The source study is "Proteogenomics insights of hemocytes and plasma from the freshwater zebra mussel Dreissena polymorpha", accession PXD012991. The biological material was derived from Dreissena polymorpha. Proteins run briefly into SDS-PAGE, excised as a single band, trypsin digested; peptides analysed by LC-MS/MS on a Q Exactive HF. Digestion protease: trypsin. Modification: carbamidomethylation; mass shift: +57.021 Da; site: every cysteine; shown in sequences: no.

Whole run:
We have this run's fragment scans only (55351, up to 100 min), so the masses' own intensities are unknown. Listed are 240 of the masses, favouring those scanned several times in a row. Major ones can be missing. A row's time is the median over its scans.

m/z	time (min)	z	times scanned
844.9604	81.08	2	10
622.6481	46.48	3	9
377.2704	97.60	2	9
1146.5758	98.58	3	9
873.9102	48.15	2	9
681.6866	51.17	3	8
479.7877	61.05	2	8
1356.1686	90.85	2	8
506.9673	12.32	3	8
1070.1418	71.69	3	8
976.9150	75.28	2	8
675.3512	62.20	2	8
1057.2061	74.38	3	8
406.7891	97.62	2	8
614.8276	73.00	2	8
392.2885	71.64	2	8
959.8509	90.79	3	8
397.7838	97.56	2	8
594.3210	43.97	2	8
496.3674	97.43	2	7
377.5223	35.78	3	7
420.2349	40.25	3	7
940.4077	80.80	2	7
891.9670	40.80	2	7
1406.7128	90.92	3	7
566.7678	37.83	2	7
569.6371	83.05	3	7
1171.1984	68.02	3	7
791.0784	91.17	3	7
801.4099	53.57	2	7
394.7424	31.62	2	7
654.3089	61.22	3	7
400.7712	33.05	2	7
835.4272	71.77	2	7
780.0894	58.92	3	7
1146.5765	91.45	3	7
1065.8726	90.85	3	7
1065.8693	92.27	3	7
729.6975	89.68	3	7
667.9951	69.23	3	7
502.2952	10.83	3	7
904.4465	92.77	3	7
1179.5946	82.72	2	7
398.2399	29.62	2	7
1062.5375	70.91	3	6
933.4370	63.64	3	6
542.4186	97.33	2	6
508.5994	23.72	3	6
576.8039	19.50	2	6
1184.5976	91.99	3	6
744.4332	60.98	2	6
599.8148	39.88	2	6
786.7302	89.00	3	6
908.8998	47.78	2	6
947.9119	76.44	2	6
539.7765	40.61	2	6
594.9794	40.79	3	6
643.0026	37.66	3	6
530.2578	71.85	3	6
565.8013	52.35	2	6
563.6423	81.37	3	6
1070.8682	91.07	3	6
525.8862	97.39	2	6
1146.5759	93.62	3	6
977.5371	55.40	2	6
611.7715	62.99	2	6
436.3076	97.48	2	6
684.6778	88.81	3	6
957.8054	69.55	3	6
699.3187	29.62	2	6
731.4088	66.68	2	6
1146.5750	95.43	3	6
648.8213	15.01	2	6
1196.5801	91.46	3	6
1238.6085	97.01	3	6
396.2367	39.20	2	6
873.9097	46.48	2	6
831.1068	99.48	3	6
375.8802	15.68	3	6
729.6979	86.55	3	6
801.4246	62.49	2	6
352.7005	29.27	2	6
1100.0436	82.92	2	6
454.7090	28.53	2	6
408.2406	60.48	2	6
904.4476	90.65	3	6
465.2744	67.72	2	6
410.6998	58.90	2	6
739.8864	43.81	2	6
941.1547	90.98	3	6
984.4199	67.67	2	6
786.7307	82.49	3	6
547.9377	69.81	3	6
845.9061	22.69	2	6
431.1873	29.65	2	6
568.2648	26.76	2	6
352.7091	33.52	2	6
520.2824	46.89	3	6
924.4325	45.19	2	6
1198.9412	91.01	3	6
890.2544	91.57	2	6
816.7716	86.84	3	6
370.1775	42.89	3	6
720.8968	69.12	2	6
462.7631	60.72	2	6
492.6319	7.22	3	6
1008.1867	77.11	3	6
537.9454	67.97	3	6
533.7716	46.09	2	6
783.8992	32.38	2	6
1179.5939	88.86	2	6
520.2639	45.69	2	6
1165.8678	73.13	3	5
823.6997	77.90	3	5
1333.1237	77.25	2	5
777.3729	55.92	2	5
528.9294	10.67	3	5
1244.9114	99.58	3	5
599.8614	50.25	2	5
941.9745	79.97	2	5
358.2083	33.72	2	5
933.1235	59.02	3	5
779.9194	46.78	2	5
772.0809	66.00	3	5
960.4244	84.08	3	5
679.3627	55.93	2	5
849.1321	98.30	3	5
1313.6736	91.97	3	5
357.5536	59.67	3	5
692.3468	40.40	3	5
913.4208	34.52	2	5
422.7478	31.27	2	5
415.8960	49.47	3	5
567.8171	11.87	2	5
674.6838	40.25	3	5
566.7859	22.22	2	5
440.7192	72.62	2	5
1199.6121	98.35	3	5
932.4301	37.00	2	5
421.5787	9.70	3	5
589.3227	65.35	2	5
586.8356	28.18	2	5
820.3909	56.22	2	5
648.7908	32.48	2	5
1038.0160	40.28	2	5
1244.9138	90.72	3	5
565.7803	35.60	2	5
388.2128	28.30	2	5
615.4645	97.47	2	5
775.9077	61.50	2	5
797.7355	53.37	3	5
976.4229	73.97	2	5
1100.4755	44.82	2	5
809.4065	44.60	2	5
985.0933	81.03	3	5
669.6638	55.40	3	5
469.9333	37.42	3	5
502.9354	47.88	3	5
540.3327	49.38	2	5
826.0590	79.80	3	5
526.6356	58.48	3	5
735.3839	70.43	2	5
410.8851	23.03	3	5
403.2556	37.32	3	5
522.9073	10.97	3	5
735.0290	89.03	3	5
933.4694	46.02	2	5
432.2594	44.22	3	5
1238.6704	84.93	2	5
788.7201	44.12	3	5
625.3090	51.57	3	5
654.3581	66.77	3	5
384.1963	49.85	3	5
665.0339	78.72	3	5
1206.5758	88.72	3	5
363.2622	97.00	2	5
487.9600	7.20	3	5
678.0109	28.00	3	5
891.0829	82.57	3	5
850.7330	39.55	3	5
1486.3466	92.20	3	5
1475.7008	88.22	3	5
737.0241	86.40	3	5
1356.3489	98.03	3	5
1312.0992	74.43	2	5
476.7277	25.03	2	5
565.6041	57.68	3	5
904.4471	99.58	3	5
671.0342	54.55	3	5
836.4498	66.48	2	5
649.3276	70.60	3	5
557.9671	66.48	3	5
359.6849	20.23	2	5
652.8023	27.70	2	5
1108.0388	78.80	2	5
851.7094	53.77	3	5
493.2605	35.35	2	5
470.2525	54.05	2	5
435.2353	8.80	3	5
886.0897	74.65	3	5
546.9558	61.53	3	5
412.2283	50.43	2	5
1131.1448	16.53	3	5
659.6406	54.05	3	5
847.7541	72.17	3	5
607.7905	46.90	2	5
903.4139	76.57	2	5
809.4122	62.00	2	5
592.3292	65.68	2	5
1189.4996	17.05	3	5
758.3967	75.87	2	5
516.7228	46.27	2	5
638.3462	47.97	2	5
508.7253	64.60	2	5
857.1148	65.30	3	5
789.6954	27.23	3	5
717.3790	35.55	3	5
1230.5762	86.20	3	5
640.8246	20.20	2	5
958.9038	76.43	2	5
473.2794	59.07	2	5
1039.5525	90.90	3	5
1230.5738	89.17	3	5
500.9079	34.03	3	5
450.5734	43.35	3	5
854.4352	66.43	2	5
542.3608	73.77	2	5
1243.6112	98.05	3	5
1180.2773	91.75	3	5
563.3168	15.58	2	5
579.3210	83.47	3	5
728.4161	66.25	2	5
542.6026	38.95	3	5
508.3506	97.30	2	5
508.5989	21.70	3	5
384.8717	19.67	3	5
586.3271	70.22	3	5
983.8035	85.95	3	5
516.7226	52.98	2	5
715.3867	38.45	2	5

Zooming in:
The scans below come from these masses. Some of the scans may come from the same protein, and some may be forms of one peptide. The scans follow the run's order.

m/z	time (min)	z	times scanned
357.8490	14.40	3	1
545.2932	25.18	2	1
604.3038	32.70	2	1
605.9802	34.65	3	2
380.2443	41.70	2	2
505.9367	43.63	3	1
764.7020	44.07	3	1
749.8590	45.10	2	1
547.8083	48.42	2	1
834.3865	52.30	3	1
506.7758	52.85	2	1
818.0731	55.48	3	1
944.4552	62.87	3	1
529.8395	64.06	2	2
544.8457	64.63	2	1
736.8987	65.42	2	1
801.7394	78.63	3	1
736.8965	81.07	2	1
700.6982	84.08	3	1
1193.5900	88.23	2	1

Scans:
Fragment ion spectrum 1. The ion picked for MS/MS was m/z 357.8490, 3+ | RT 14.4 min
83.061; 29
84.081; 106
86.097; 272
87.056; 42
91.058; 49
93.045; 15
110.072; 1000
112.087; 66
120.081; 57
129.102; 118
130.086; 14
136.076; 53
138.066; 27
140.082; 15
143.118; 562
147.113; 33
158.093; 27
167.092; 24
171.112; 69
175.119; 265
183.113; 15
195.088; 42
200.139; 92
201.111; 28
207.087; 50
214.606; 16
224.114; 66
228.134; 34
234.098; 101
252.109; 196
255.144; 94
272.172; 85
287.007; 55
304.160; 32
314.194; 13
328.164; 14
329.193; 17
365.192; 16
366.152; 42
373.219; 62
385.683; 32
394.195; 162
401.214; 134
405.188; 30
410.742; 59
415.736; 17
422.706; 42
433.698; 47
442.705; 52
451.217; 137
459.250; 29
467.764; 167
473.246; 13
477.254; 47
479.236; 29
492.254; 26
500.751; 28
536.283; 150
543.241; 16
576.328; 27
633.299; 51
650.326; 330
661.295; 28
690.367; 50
Match: AVGGHNYTPR [firm]
Protein: Piwi (DPMN_150059, A0A9D4J1P3)
Peak labels:
  175.119 y1
  272.172 y2
  373.219 y3
  536.283 y4
  650.326 y5
  394.195 y6^2
  422.706 y7^2
  451.217 y8^2
  500.751 y9^2
  171.112 b2
  228.134 b3
  158.093 y1-NH3
  255.144 y2-NH3
  633.299 y5-NH3
  385.683 y6-NH3^2
  442.705 y8-NH3^2
  143.118 a2
  200.139 a3
  167.092 int GH-CO
  195.088 int GH
  224.114 int HN-CO
  252.109 int HN
  366.152 int GGHN
  87.056 Imm-N
  110.072 Imm-H
  112.087 Imm-R-NH3
  136.076 Imm-Y

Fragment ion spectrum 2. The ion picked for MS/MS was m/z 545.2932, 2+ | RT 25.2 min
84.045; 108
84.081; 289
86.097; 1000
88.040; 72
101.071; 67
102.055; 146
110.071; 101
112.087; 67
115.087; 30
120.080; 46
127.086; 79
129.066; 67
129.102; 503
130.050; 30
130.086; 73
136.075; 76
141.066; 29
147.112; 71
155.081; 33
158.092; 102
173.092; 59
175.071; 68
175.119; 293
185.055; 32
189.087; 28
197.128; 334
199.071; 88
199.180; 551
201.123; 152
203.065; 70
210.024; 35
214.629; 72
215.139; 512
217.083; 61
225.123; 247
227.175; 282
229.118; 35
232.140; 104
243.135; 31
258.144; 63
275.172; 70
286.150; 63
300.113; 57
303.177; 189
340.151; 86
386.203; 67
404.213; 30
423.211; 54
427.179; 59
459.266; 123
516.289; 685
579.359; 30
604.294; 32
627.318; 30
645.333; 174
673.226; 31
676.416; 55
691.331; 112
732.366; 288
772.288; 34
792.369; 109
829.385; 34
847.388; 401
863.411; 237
Match: LLATSAEEQK [firm]
Protein: ARHGEF1-like PH domain-containing protein (DPMN_078424, A0A9D3YQH3)
Peak labels:
  147.112 y1
  275.172 y2
  404.213 y3
  604.294 y5
  691.331 y6
  792.369 y7
  863.411 y8
  227.175 b2
  129.102 y1-H2O
  130.086 y1-NH3
  258.144 y2-NH3
  386.203 y3-H2O
  199.180 a2
  84.045 Imm-E-H2O
  84.081 Imm-K-NH3
  86.097 Imm-L/I
  101.071 Imm-Q
  102.055 Imm-E
Likely co-fragmented peptide: ELDSEGGVAGR, 2+, precursor 545.26. Ions: y1 175.119, y2 232.140, b2 243.135, y3 303.177, y5 459.266, y6 516.289, y7 645.333, y8 732.366, y9 847.388

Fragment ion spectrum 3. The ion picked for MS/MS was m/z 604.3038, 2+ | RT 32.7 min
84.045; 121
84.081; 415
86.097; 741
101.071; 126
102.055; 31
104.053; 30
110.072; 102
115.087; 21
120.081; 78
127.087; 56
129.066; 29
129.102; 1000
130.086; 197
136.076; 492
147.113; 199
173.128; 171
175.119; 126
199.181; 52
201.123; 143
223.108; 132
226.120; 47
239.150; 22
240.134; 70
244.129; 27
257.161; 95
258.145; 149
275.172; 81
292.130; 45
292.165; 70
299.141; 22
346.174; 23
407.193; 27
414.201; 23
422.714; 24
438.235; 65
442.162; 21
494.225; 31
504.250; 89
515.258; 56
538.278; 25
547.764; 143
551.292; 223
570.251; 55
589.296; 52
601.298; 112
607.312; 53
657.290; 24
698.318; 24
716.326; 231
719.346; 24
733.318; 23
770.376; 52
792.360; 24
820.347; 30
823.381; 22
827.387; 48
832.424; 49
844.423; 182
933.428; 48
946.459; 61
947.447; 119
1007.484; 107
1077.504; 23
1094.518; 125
Match: ISYKDYYQK [firm]
Protein: Piwi (DPMN_150059, A0A9D4J1P3)
Peak labels:
  147.113 y1
  275.172 y2
  438.235 y3
  601.298 y4
  716.326 y5
  844.423 y6
  422.714 y6^2
  1007.484 y7
  504.250 y7^2
  1094.518 y8
  547.764 y8^2
  201.123 b2
  607.312 b5
  770.376 b6
  933.428 b7
  129.102 y1-H2O
  130.086 y1-NH3
  257.161 y2-H2O
  258.145 y2-NH3
  698.318 y5-H2O
  827.387 y6-NH3
  414.201 y6-NH3^2
  346.174 b3-H2O
  589.296 b5-H2O
  173.128 a2
  244.129 int KD
  292.130 int YQ
  292.165 int YK
  407.193 int YKD
  442.162 int DYY
  494.225 int SYKD
  84.045 Imm-Q-NH3
  84.081 Imm-K-NH3
  86.097 Imm-L/I
  101.071 Imm-Q
  136.076 Imm-Y

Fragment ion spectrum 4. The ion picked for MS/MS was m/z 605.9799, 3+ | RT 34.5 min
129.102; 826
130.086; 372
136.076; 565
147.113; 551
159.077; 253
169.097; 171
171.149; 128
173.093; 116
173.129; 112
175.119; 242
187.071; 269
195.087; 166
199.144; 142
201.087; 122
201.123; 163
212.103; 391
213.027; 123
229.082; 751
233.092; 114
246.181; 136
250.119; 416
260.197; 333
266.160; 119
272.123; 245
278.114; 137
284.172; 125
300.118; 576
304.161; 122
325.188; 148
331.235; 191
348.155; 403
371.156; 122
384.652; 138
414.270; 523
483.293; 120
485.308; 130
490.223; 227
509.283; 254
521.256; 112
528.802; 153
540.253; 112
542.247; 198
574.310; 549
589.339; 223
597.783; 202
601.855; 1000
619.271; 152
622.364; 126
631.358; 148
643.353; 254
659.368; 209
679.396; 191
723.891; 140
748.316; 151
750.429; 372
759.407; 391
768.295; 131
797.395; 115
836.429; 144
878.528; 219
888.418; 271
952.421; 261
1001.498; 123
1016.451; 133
Match: NYYNPAQKVDIPQHK picked at isotope +1 [fair]
Protein: Piwi (DPMN_150059, A0A9D4J1P3), if the peptide is right
Peak labels:
  147.113 y1
  284.172 y2
  509.283 y4
  622.364 y5
  278.114 b2
  129.102 y1-H2O
  130.086 y1-NH3
  266.160 y2-H2O
  250.119 a2
  136.076 Imm-Y

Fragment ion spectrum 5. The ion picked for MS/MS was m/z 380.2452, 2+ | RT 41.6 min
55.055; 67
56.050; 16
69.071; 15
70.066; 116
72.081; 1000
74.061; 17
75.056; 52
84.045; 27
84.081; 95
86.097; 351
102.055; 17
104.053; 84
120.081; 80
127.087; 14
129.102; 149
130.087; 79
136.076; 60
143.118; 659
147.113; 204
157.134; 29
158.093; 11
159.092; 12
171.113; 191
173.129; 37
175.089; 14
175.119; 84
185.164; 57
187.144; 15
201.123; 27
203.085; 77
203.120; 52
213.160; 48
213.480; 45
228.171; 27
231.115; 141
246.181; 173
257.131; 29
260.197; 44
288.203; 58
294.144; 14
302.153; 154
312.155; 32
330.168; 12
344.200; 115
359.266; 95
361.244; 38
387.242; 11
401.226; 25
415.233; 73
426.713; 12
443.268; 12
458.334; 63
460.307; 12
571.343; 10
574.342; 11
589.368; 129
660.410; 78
Match: VAMVIVK [firm]
Protein: Piwi (DPMN_150059, A0A9D4J1P3)
Peak labels:
  147.113 y1
  246.181 y2
  359.266 y3
  458.334 y4
  589.368 y5
  660.410 y6
  171.113 b2
  302.153 b3
  401.226 b4
  129.102 y1-H2O
  130.087 y1-NH3
  228.171 y2-H2O
  143.118 a2
  175.089 int AM-CO
  185.164 int VI-CO
  203.085 int AM
  203.120 int MV-CO
  213.160 int VI
  231.115 int MV
  344.200 int MVI
  443.268 int MVIV
  72.081 Imm-V
  84.081 Imm-K-NH3
  86.097 Imm-L/I
  104.053 Imm-M

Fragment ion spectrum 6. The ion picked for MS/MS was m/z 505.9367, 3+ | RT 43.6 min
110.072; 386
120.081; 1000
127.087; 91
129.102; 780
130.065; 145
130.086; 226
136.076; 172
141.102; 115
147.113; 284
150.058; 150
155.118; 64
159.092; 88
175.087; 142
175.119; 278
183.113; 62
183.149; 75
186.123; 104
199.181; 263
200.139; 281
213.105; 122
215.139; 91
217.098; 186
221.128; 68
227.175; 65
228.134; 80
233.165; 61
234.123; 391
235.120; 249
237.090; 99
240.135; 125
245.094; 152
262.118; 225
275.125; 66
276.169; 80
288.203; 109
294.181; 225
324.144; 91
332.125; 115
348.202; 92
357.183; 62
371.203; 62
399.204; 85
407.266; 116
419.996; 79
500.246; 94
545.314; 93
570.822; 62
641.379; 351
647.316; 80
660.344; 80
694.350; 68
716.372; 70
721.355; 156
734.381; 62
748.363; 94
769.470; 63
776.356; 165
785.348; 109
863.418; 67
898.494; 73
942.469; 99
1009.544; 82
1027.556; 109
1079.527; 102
Match: unassigned

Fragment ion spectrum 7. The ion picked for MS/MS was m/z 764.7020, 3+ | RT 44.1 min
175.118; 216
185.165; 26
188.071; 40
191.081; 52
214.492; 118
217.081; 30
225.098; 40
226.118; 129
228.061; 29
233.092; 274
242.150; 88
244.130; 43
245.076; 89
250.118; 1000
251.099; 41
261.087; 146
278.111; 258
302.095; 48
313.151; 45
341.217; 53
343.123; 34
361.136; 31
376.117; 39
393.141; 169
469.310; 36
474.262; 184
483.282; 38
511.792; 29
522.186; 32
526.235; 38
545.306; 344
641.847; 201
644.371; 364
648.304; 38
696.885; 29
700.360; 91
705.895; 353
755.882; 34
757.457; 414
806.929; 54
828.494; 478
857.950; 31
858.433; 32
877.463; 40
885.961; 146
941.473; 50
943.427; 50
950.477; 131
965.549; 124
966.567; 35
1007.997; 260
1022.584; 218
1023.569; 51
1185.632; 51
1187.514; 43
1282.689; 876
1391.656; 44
Match: NYDEGTSDKPYGHALVAGIER [firm]
Protein: 60S ribosomal protein L27 (DPMN_064641, A0A9D4CDY1)
Peak labels:
  175.118 y1
  474.262 y4
  545.306 y5
  644.371 y6
  757.457 y7
  828.494 y8
  965.549 y9
  483.282 y9^2
  1022.584 y10
  511.792 y10^2
  1185.632 y11
  1282.689 y12
  641.847 y12^2
  705.895 y13^2
  806.929 y15^2
  885.961 y17^2
  950.477 y18^2
  1007.997 y19^2
  278.111 b2
  393.141 b3
  522.186 b4
  696.885 y13-H2O^2
  877.463 y17-NH3^2
  941.473 y18-H2O^2
  261.087 b2-NH3
  376.117 b3-NH3
  250.118 a2
  217.081 int DE-CO
  242.150 int AGI
  244.130 int DK
  245.076 int DE
  341.217 int LVAG
  361.136 int GTSD

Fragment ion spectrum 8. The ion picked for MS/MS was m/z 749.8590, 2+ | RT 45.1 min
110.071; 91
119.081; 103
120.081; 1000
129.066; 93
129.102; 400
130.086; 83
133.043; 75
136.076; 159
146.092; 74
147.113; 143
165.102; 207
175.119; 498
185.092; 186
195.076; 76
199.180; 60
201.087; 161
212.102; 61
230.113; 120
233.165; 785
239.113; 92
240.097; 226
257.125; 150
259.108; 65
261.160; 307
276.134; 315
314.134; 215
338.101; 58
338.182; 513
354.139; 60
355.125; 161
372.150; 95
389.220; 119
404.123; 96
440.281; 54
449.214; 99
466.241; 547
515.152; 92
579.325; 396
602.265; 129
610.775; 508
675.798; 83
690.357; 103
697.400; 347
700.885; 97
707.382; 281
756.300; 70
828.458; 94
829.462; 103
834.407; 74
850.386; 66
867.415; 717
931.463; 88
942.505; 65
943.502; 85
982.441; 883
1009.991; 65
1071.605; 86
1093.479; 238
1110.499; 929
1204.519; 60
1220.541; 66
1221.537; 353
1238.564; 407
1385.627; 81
Match: IFQQDCQLQYR [firm]
Protein: Piwi (DPMN_150059, A0A9D4J1P3)
Peak labels:
  175.119 y1
  338.182 y2
  466.241 y3
  579.325 y4
  707.382 y5
  867.415 y6
  982.441 y7
  1110.499 y8
  1238.564 y9
  1385.627 y10
  261.160 b2
  389.220 b3
  449.214 y3-NH3
  690.357 y5-NH3
  850.386 y6-NH3
  1093.479 y8-NH3
  1220.541 y9-H2O
  1221.537 y9-NH3
  610.775 y9-H2O^2
  233.165 a2
  257.125 int QQ
  276.134 int FQ
  372.150 int QQD
  404.123 int QDC
  120.081 Imm-F
  133.043 Imm-C(cam)
  136.076 Imm-Y

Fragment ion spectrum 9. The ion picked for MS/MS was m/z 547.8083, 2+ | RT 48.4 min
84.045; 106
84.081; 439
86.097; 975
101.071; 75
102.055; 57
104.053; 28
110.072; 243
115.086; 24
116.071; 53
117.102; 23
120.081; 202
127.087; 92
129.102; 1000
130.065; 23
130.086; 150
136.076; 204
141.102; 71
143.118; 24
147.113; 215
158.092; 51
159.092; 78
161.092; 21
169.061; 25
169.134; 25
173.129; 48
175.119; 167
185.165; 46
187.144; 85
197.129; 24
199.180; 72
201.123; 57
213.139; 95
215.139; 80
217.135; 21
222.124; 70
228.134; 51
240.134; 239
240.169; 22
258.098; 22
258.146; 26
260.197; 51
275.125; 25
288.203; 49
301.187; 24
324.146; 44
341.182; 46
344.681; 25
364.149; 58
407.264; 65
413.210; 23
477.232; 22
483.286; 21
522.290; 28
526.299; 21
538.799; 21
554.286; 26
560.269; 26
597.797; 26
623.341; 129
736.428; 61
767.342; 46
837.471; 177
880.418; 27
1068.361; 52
Match: EKTLTDFIK [firm]
Protein: Piwi (DPMN_150059, A0A9D4J1P3)
Peak labels:
  147.113 y1
  260.197 y2
  407.264 y3
  522.290 y4
  623.341 y5
  736.428 y6
  837.471 y7
  483.286 y8^2
  258.146 b2
  344.681 b6^2
  129.102 y1-H2O
  130.086 y1-NH3
  240.134 b2-H2O
  341.182 b3-H2O
  102.055 a1
  538.799 parent-H2O^2
  364.149 int TDF
  477.232 int LTDF
  84.045 Imm-E-H2O
  84.081 Imm-K-NH3
  86.097 Imm-L/I
  120.081 Imm-F

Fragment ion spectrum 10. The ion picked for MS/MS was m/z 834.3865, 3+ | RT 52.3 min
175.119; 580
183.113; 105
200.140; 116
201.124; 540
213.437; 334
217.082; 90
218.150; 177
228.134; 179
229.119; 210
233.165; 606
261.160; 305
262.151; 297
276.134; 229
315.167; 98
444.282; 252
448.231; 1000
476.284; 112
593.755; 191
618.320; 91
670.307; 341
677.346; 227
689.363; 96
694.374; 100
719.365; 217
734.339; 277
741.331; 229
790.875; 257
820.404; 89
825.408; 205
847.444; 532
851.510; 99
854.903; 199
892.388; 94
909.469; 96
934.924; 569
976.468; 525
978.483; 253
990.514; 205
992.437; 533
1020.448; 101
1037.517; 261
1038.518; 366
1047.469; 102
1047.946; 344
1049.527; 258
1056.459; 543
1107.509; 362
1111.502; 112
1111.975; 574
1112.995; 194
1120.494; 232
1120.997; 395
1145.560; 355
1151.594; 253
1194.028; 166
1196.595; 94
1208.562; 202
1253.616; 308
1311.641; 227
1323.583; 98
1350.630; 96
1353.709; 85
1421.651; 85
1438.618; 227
Match: IFQQDCQLQYRQEEADWSR picked at isotope +1 [firm]
Protein: Piwi (DPMN_150059, A0A9D4J1P3)
Peak labels:
  175.119 y1
  262.151 y2
  448.231 y3
  892.388 y7
  1020.448 y8
  670.307 y10^2
  734.339 y11^2
  790.875 y12^2
  854.903 y13^2
  934.924 y14^2
  992.437 y15^2
  1056.459 y16^2
  1120.494 y17^2
  1194.028 y18^2
  261.160 b2
  1047.469 y16-H2O^2
  1047.946 y16-NH3^2
  1111.975 y17-NH3^2
  1111.502 b17-NH3^2
  233.165 a2
  276.134 int FQ
  1120.997 y17^2 13C

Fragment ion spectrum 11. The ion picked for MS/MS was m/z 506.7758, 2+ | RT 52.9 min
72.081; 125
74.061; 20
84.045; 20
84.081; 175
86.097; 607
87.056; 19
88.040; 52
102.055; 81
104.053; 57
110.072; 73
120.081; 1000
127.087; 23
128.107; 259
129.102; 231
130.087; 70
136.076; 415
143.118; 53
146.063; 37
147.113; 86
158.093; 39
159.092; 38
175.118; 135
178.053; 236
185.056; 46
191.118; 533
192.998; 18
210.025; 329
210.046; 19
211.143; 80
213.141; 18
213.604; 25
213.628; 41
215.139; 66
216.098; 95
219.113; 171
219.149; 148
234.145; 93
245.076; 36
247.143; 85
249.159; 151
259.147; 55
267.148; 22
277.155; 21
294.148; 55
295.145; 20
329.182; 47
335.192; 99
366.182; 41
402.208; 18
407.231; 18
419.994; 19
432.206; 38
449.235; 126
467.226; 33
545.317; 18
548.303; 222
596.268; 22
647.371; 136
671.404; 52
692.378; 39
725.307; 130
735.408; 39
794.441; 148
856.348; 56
Match: AFFVVNTSK [firm]
Protein: ARHGEF1-like PH domain-containing protein (DPMN_078424, A0A9D3YQH3)
Peak labels:
  147.113 y1
  234.145 y2
  335.192 y3
  449.235 y4
  548.303 y5
  647.371 y6
  794.441 y7
  219.113 b2
  366.182 b3
  129.102 y1-H2O
  130.087 y1-NH3
  432.206 y4-NH3
  191.118 a2
  72.081 Imm-V
  74.061 Imm-T
  84.081 Imm-K-NH3
  87.056 Imm-N
  120.081 Imm-F

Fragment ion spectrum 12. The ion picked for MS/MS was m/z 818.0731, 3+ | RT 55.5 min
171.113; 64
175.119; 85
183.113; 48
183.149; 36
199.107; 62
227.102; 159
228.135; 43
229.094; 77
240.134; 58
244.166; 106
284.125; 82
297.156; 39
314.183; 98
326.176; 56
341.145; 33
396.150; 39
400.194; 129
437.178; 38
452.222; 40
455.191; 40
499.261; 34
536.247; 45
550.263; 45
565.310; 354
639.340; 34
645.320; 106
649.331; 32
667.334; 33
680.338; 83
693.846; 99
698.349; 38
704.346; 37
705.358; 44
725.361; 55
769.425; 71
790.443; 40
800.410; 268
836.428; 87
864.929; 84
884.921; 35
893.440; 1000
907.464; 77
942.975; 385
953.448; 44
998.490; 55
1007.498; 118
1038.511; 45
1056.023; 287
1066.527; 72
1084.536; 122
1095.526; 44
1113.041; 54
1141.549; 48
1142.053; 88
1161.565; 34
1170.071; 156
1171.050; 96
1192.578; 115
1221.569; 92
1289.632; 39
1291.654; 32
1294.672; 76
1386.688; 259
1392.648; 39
Match: LGGGGPEVGEGRPPPGMAGVDIYNR [firm]
Protein: Piwi (DPMN_150059, A0A9D4J1P3)
Peak labels:
  175.119 y1
  452.222 y3
  565.310 y4
  680.338 y5
  836.428 y7
  907.464 y8
  1038.511 y9
  1095.526 y10
  1192.578 y11
  1289.632 y12
  645.320 y12^2
  1386.688 y13
  693.846 y13^2
  800.410 y15^2
  864.929 y16^2
  893.440 y17^2
  942.975 y18^2
  1007.498 y19^2
  1056.023 y20^2
  1084.536 y21^2
  1113.041 y22^2
  1141.549 y23^2
  1170.071 y24^2
  171.113 b2
  228.135 b3
  1066.527 b12
  884.921 y17-NH3^2
  998.490 y19-H2O^2
  550.263 b7-H2O
  649.331 b8-H2O
  199.107 int PE-CO
  227.102 int PE
  229.094 int GGGG
  284.125 int GPE
  341.145 int GGPE
  400.194 int GEGR
  1142.053 y23^2 13C

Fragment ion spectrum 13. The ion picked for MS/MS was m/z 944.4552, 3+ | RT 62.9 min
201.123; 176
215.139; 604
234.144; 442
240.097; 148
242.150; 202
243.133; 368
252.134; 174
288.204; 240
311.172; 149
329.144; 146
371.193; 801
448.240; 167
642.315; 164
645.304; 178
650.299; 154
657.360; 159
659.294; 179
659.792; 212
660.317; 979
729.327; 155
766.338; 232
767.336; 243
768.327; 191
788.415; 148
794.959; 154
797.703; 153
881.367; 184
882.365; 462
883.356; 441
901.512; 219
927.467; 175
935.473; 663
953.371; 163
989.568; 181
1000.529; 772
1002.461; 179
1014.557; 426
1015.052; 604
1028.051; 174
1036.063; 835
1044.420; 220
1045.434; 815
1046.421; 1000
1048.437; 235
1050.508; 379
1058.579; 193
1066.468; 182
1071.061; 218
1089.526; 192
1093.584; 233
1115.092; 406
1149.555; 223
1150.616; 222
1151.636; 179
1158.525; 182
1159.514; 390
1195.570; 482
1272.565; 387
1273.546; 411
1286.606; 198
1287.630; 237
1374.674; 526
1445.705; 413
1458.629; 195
Match: LEQAPDWHLYQYHVDFKPDVDSK picked at isotope +1 [fair]; alternatively LEQAPDWHLYQ(+0.98)YHVDFKPDVDSK [speculative]
Protein: Piwi (DPMN_150059, A0A9D4J1P3)
Peak labels (top candidate):
  234.144 y2
  448.240 y4
  660.317 y6
  788.415 y7
  935.473 y8
  1050.508 y9
  927.467 y15^2
  243.133 b2
  371.193 b3
  642.315 y6-H2O
  215.139 a2
  329.144 int EQA

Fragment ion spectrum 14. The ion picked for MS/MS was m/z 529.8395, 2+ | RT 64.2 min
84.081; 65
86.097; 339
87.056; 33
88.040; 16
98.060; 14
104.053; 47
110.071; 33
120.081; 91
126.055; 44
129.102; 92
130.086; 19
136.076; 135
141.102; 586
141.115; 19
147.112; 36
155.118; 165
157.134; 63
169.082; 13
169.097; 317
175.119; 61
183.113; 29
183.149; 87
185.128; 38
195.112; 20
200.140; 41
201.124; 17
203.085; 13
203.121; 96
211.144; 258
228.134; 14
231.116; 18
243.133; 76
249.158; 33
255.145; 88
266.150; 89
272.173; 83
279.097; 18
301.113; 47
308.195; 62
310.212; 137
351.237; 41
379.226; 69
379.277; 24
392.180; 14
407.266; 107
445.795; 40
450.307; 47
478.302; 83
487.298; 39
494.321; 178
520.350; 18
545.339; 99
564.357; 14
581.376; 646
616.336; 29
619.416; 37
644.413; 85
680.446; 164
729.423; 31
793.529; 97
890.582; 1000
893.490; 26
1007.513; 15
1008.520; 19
Match: APPLVPLVPR [firm]
Protein: C1q domain-containing protein (DPMN_188223, A0A9D4DQW6)
Peak labels:
  175.119 y1
  272.173 y2
  581.376 y5
  680.446 y6
  793.529 y7
  890.582 y8
  445.795 y8^2
  494.321 y9^2
  169.097 b2
  266.150 b3
  478.302 b5
  255.145 y2-NH3
  141.102 a2
  450.307 a5
  183.149 int PL-CO
  195.112 int PP
  211.144 int PL
  308.195 int PPL
  310.212 int PLV
  407.266 int PPLV
  520.350 int PLVPL
  619.416 int PLVPLV
  86.097 Imm-L/I

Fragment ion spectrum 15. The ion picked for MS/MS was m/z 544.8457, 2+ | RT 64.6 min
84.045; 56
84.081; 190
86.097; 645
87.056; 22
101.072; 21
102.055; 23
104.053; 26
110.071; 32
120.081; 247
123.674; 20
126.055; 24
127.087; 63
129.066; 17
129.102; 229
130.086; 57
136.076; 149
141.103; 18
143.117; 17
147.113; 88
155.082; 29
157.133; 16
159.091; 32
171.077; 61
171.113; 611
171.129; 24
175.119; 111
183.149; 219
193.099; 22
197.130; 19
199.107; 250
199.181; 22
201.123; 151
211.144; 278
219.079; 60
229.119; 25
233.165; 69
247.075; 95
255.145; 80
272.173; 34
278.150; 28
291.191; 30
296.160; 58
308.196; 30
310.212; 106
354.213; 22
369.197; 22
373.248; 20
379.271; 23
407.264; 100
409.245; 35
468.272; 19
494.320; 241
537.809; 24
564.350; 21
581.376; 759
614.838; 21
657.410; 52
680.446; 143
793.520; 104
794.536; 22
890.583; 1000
Match: TPPLVPLVPR [good]
Protein: C1q domain-containing protein (DPMN_188223, A0A9D4DQW6)
Peak labels:
  175.119 y1
  272.173 y2
  581.376 y5
  291.191 y5^2
  680.446 y6
  890.583 y8
  494.320 y9^2
  199.107 b2
  296.160 b3
  409.245 b4
  255.145 y2-NH3
  354.213 y3-NH3
  564.350 y5-NH3
  278.150 b3-H2O
  171.113 a2
  183.149 int PL-CO
  197.130 int VP
  211.144 int PL
  308.196 int PPL
  310.212 int PLV
  407.264 int PPLV
  86.097 Imm-L/I

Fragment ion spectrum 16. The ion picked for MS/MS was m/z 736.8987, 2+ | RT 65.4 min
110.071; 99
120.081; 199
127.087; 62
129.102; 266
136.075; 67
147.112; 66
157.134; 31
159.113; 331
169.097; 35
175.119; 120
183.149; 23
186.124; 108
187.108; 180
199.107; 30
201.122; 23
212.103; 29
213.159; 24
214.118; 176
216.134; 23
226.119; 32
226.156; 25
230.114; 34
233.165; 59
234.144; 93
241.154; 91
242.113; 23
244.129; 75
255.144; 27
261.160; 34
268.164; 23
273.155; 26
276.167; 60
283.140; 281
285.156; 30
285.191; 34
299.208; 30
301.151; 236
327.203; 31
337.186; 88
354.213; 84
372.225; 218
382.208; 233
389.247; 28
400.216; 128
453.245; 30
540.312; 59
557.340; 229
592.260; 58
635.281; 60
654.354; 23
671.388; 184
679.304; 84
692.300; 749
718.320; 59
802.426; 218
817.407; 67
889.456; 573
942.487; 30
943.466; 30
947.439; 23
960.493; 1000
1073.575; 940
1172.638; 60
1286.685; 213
Match: SVGGVIASMNPALTR [firm]
Protein: Piwi (DPMN_150059, A0A9D4J1P3)
Peak labels:
  175.119 y1
  276.167 y2
  389.247 y3
  557.340 y5
  671.388 y6
  889.456 y8
  960.493 y9
  1073.575 y10
  1172.638 y11
  1286.685 y13
  187.108 b2
  244.129 b3
  301.151 b4
  400.216 b5
  372.225 y3-NH3
  540.312 y5-NH3
  654.354 y6-NH3
  942.487 y9-H2O
  943.466 y9-NH3
  169.097 b2-H2O
  226.119 b3-H2O
  283.140 b4-H2O
  382.208 b5-H2O
  159.113 a2
  216.134 a3
  273.155 a4
  212.103 int NP
  213.159 int VI
  214.118 int VGG
  327.203 int GGVI

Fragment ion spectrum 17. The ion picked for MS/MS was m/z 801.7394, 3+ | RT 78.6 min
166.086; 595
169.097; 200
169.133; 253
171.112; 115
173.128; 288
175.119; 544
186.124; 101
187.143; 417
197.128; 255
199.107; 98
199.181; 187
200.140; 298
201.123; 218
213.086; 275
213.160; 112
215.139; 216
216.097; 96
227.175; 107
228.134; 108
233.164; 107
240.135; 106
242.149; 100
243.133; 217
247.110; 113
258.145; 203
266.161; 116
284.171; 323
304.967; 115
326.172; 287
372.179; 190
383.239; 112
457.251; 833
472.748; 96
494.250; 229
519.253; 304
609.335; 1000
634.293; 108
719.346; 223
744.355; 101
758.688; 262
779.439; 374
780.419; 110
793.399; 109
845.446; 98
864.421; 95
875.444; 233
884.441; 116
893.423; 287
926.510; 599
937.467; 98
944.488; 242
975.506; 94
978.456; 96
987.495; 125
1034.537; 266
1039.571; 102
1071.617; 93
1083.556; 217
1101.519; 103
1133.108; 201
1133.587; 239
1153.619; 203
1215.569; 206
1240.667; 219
Match: VM(+15.99)TGELGCLSVSNIFGIPEVHK [good]
Protein: NADPH-dependent FMN reductase-like domain-containing protein (DPMN_047477, A0A9D4DAF2)
Peak labels:
  284.171 y2
  383.239 y3
  609.335 y5
  779.439 y7
  926.510 y8
  1153.619 y10
  1240.667 y11
  247.110 b2
  266.161 y2-H2O
  326.172 int PEV

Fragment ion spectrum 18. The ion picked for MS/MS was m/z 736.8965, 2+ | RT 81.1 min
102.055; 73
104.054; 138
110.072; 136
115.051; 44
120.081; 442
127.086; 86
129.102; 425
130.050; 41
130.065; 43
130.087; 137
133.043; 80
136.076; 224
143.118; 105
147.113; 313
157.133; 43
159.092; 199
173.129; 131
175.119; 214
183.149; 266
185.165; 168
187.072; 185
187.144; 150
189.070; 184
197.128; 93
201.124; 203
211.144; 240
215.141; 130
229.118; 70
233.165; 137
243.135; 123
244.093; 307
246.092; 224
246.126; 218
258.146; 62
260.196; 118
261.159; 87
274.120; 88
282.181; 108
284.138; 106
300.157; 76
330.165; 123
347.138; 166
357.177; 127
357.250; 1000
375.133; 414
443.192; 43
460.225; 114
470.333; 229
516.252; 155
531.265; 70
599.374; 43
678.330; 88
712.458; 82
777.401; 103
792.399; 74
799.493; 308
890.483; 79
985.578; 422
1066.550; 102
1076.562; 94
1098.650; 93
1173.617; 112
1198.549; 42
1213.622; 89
Match: MGGEIWSLEIPLK [firm]
Protein: Piwi (DPMN_150059, A0A9D4J1P3)
Peak labels:
  147.113 y1
  260.196 y2
  357.250 y3
  470.333 y4
  599.374 y5
  712.458 y6
  799.493 y7
  985.578 y8
  1098.650 y9
  189.070 b2
  246.092 b3
  375.133 b4
  129.102 y1-H2O
  130.087 y1-NH3
  347.138 a4
  244.093 int GGE
  300.157 int GEI
  330.165 int SLE
  357.177 int GGEI
  102.055 Imm-E
  104.054 Imm-M
  159.092 Imm-W

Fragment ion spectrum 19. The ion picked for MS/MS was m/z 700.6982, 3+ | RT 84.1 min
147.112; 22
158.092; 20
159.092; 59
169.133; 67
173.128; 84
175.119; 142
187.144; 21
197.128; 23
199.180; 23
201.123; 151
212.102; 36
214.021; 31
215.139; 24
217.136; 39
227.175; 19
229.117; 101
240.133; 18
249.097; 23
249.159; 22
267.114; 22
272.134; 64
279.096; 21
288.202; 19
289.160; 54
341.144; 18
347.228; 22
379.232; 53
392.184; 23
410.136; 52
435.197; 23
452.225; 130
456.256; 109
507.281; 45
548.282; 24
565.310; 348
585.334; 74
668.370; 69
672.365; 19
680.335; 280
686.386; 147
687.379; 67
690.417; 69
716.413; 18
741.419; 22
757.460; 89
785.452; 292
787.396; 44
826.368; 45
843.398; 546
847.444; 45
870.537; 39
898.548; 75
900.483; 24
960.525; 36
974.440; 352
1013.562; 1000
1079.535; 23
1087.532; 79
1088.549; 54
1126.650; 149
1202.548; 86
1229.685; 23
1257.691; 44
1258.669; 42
Match: ILRSDTVLDIMYDLYNR [firm]
Protein: Piwi (DPMN_150059, A0A9D4J1P3)
Peak labels:
  175.119 y1
  289.160 y2
  452.225 y3
  565.310 y4
  680.335 y5
  843.398 y6
  974.440 y7
  1087.532 y8
  1202.548 y9
  227.175 b2
  585.334 b5
  686.386 b6
  785.452 b7
  1013.562 b9
  507.281 b9^2
  1126.650 b10
  1257.691 b11
  158.092 y1-NH3
  272.134 y2-NH3
  435.197 y3-NH3
  548.282 y4-NH3
  826.368 y6-NH3
  668.370 b6-H2O
  199.180 a2
  757.460 a7
  1229.685 a11
  173.128 int TV-CO
  201.123 int TV
  229.117 int LD
  279.096 int YD
  392.184 int YDL
  410.136 int MYD

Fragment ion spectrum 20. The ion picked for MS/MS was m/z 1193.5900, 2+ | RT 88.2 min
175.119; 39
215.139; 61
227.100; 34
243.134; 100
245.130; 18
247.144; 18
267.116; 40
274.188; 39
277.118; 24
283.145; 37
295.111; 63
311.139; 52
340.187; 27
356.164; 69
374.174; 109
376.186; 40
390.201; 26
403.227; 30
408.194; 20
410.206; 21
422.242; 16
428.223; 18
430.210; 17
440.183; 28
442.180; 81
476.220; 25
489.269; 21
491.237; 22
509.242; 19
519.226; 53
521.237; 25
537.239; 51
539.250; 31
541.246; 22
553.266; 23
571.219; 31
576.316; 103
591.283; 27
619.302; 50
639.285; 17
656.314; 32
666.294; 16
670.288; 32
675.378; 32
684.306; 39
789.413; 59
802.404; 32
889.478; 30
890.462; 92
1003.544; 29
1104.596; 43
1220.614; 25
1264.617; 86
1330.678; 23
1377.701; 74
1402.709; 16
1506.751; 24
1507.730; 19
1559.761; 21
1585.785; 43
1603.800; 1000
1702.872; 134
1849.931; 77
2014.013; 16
Match: EIMYFVPELCTLTGLSEEVR [firm]
Protein: Piwi (DPMN_150059, A0A9D4J1P3)
Peak labels:
  175.119 y1
  274.188 y2
  403.227 y3
  619.302 y5
  789.413 y7
  890.462 y8
  1003.544 y9
  1104.596 y10
  1264.617 y11
  1377.701 y12
  1506.751 y13
  1603.800 y14
  802.404 y14^2
  1702.872 y15
  1849.931 y16
  243.134 b2
  374.174 b3
  537.239 b4
  684.306 b5
  1585.785 y14-H2O
  356.164 b3-H2O
  519.226 b4-H2O
  666.294 b5-H2O
  215.139 a2
  509.242 a4
  656.314 a5
  245.130 int IM
  247.144 int FV
  267.116 int MY-CO
  283.145 int YF-CO
  295.111 int MY
  311.139 int YF
  340.187 int PEL
  408.194 int IMY
  410.206 int YFV
  442.180 int MYF
  476.220 int CTLT
  541.246 int MYFV

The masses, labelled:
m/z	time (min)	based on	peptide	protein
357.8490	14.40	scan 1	AVGGHNYTPR	Piwi (A0A9D4J1P3)
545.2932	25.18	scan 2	LLATSAEEQK	ARHGEF1-like PH domain-containing protein (A0A9D3YQH3)
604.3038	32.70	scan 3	ISYKDYYQK	Piwi (A0A9D4J1P3)
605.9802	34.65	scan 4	NYYNPAQKVDIPQHK picked at isotope +1 (uncertain)	Piwi (A0A9D4J1P3), if the peptide is right
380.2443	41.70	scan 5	VAMVIVK	Piwi (A0A9D4J1P3)
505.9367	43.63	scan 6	unlabelled	-
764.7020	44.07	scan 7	NYDEGTSDKPYGHALVAGIER	60S ribosomal protein L27 (A0A9D4CDY1)
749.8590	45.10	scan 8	IFQQDCQLQYR	Piwi (A0A9D4J1P3)
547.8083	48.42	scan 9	EKTLTDFIK	Piwi (A0A9D4J1P3)
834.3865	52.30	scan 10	IFQQDCQLQYRQEEADWSR picked at isotope +1	Piwi (A0A9D4J1P3)
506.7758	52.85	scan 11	AFFVVNTSK	ARHGEF1-like PH domain-containing protein (A0A9D3YQH3)
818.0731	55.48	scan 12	LGGGGPEVGEGRPPPGMAGVDIYNR	Piwi (A0A9D4J1P3)
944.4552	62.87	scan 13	LEQAPDWHLYQYHVDFKPDVDSK picked at isotope +1 (uncertain)	Piwi (A0A9D4J1P3)
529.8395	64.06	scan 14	APPLVPLVPR	C1q domain-containing protein (A0A9D4DQW6)
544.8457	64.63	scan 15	TPPLVPLVPR	C1q domain-containing protein (A0A9D4DQW6)
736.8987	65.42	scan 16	SVGGVIASMNPALTR	Piwi (A0A9D4J1P3)
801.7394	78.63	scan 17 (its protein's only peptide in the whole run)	VM(+15.99)TGELGCLSVSNIFGIPEVHK	NADPH-dependent FMN reductase-like domain-containing protein (A0A9D4DAF2) (rests on one peptide)
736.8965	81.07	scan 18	MGGEIWSLEIPLK	Piwi (A0A9D4J1P3)
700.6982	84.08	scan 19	ILRSDTVLDIMYDLYNR	Piwi (A0A9D4J1P3)
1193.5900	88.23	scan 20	EIMYFVPELCTLTGLSEEVR	Piwi (A0A9D4J1P3)

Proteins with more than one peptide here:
- Scans 1, 3, 5, 8, 9, 10, 12, 13, 16, 18, 19 and 20: 12 peptides of Piwi (DPMN_150059, A0A9D4J1P3). These scans cover residues 110-134, 188-210, 341-357, 407-415, 444-463, 484-492, 528-546, 679-691, 710-724 and 793-809 of its 929 residues. Scan 4 may belong here too.
- Scans 2 and 11: 2 peptides of ARHGEF1-like PH domain-containing protein (DPMN_078424, A0A9D3YQH3). These scans cover residues 51-59 and 67-76 of its 77 residues.
- Scans 14 and 15: 2 peptides of C1q domain-containing protein (DPMN_188223, A0A9D4DQW6). These scans cover residues 60-69 and 110-119 of its 403 residues.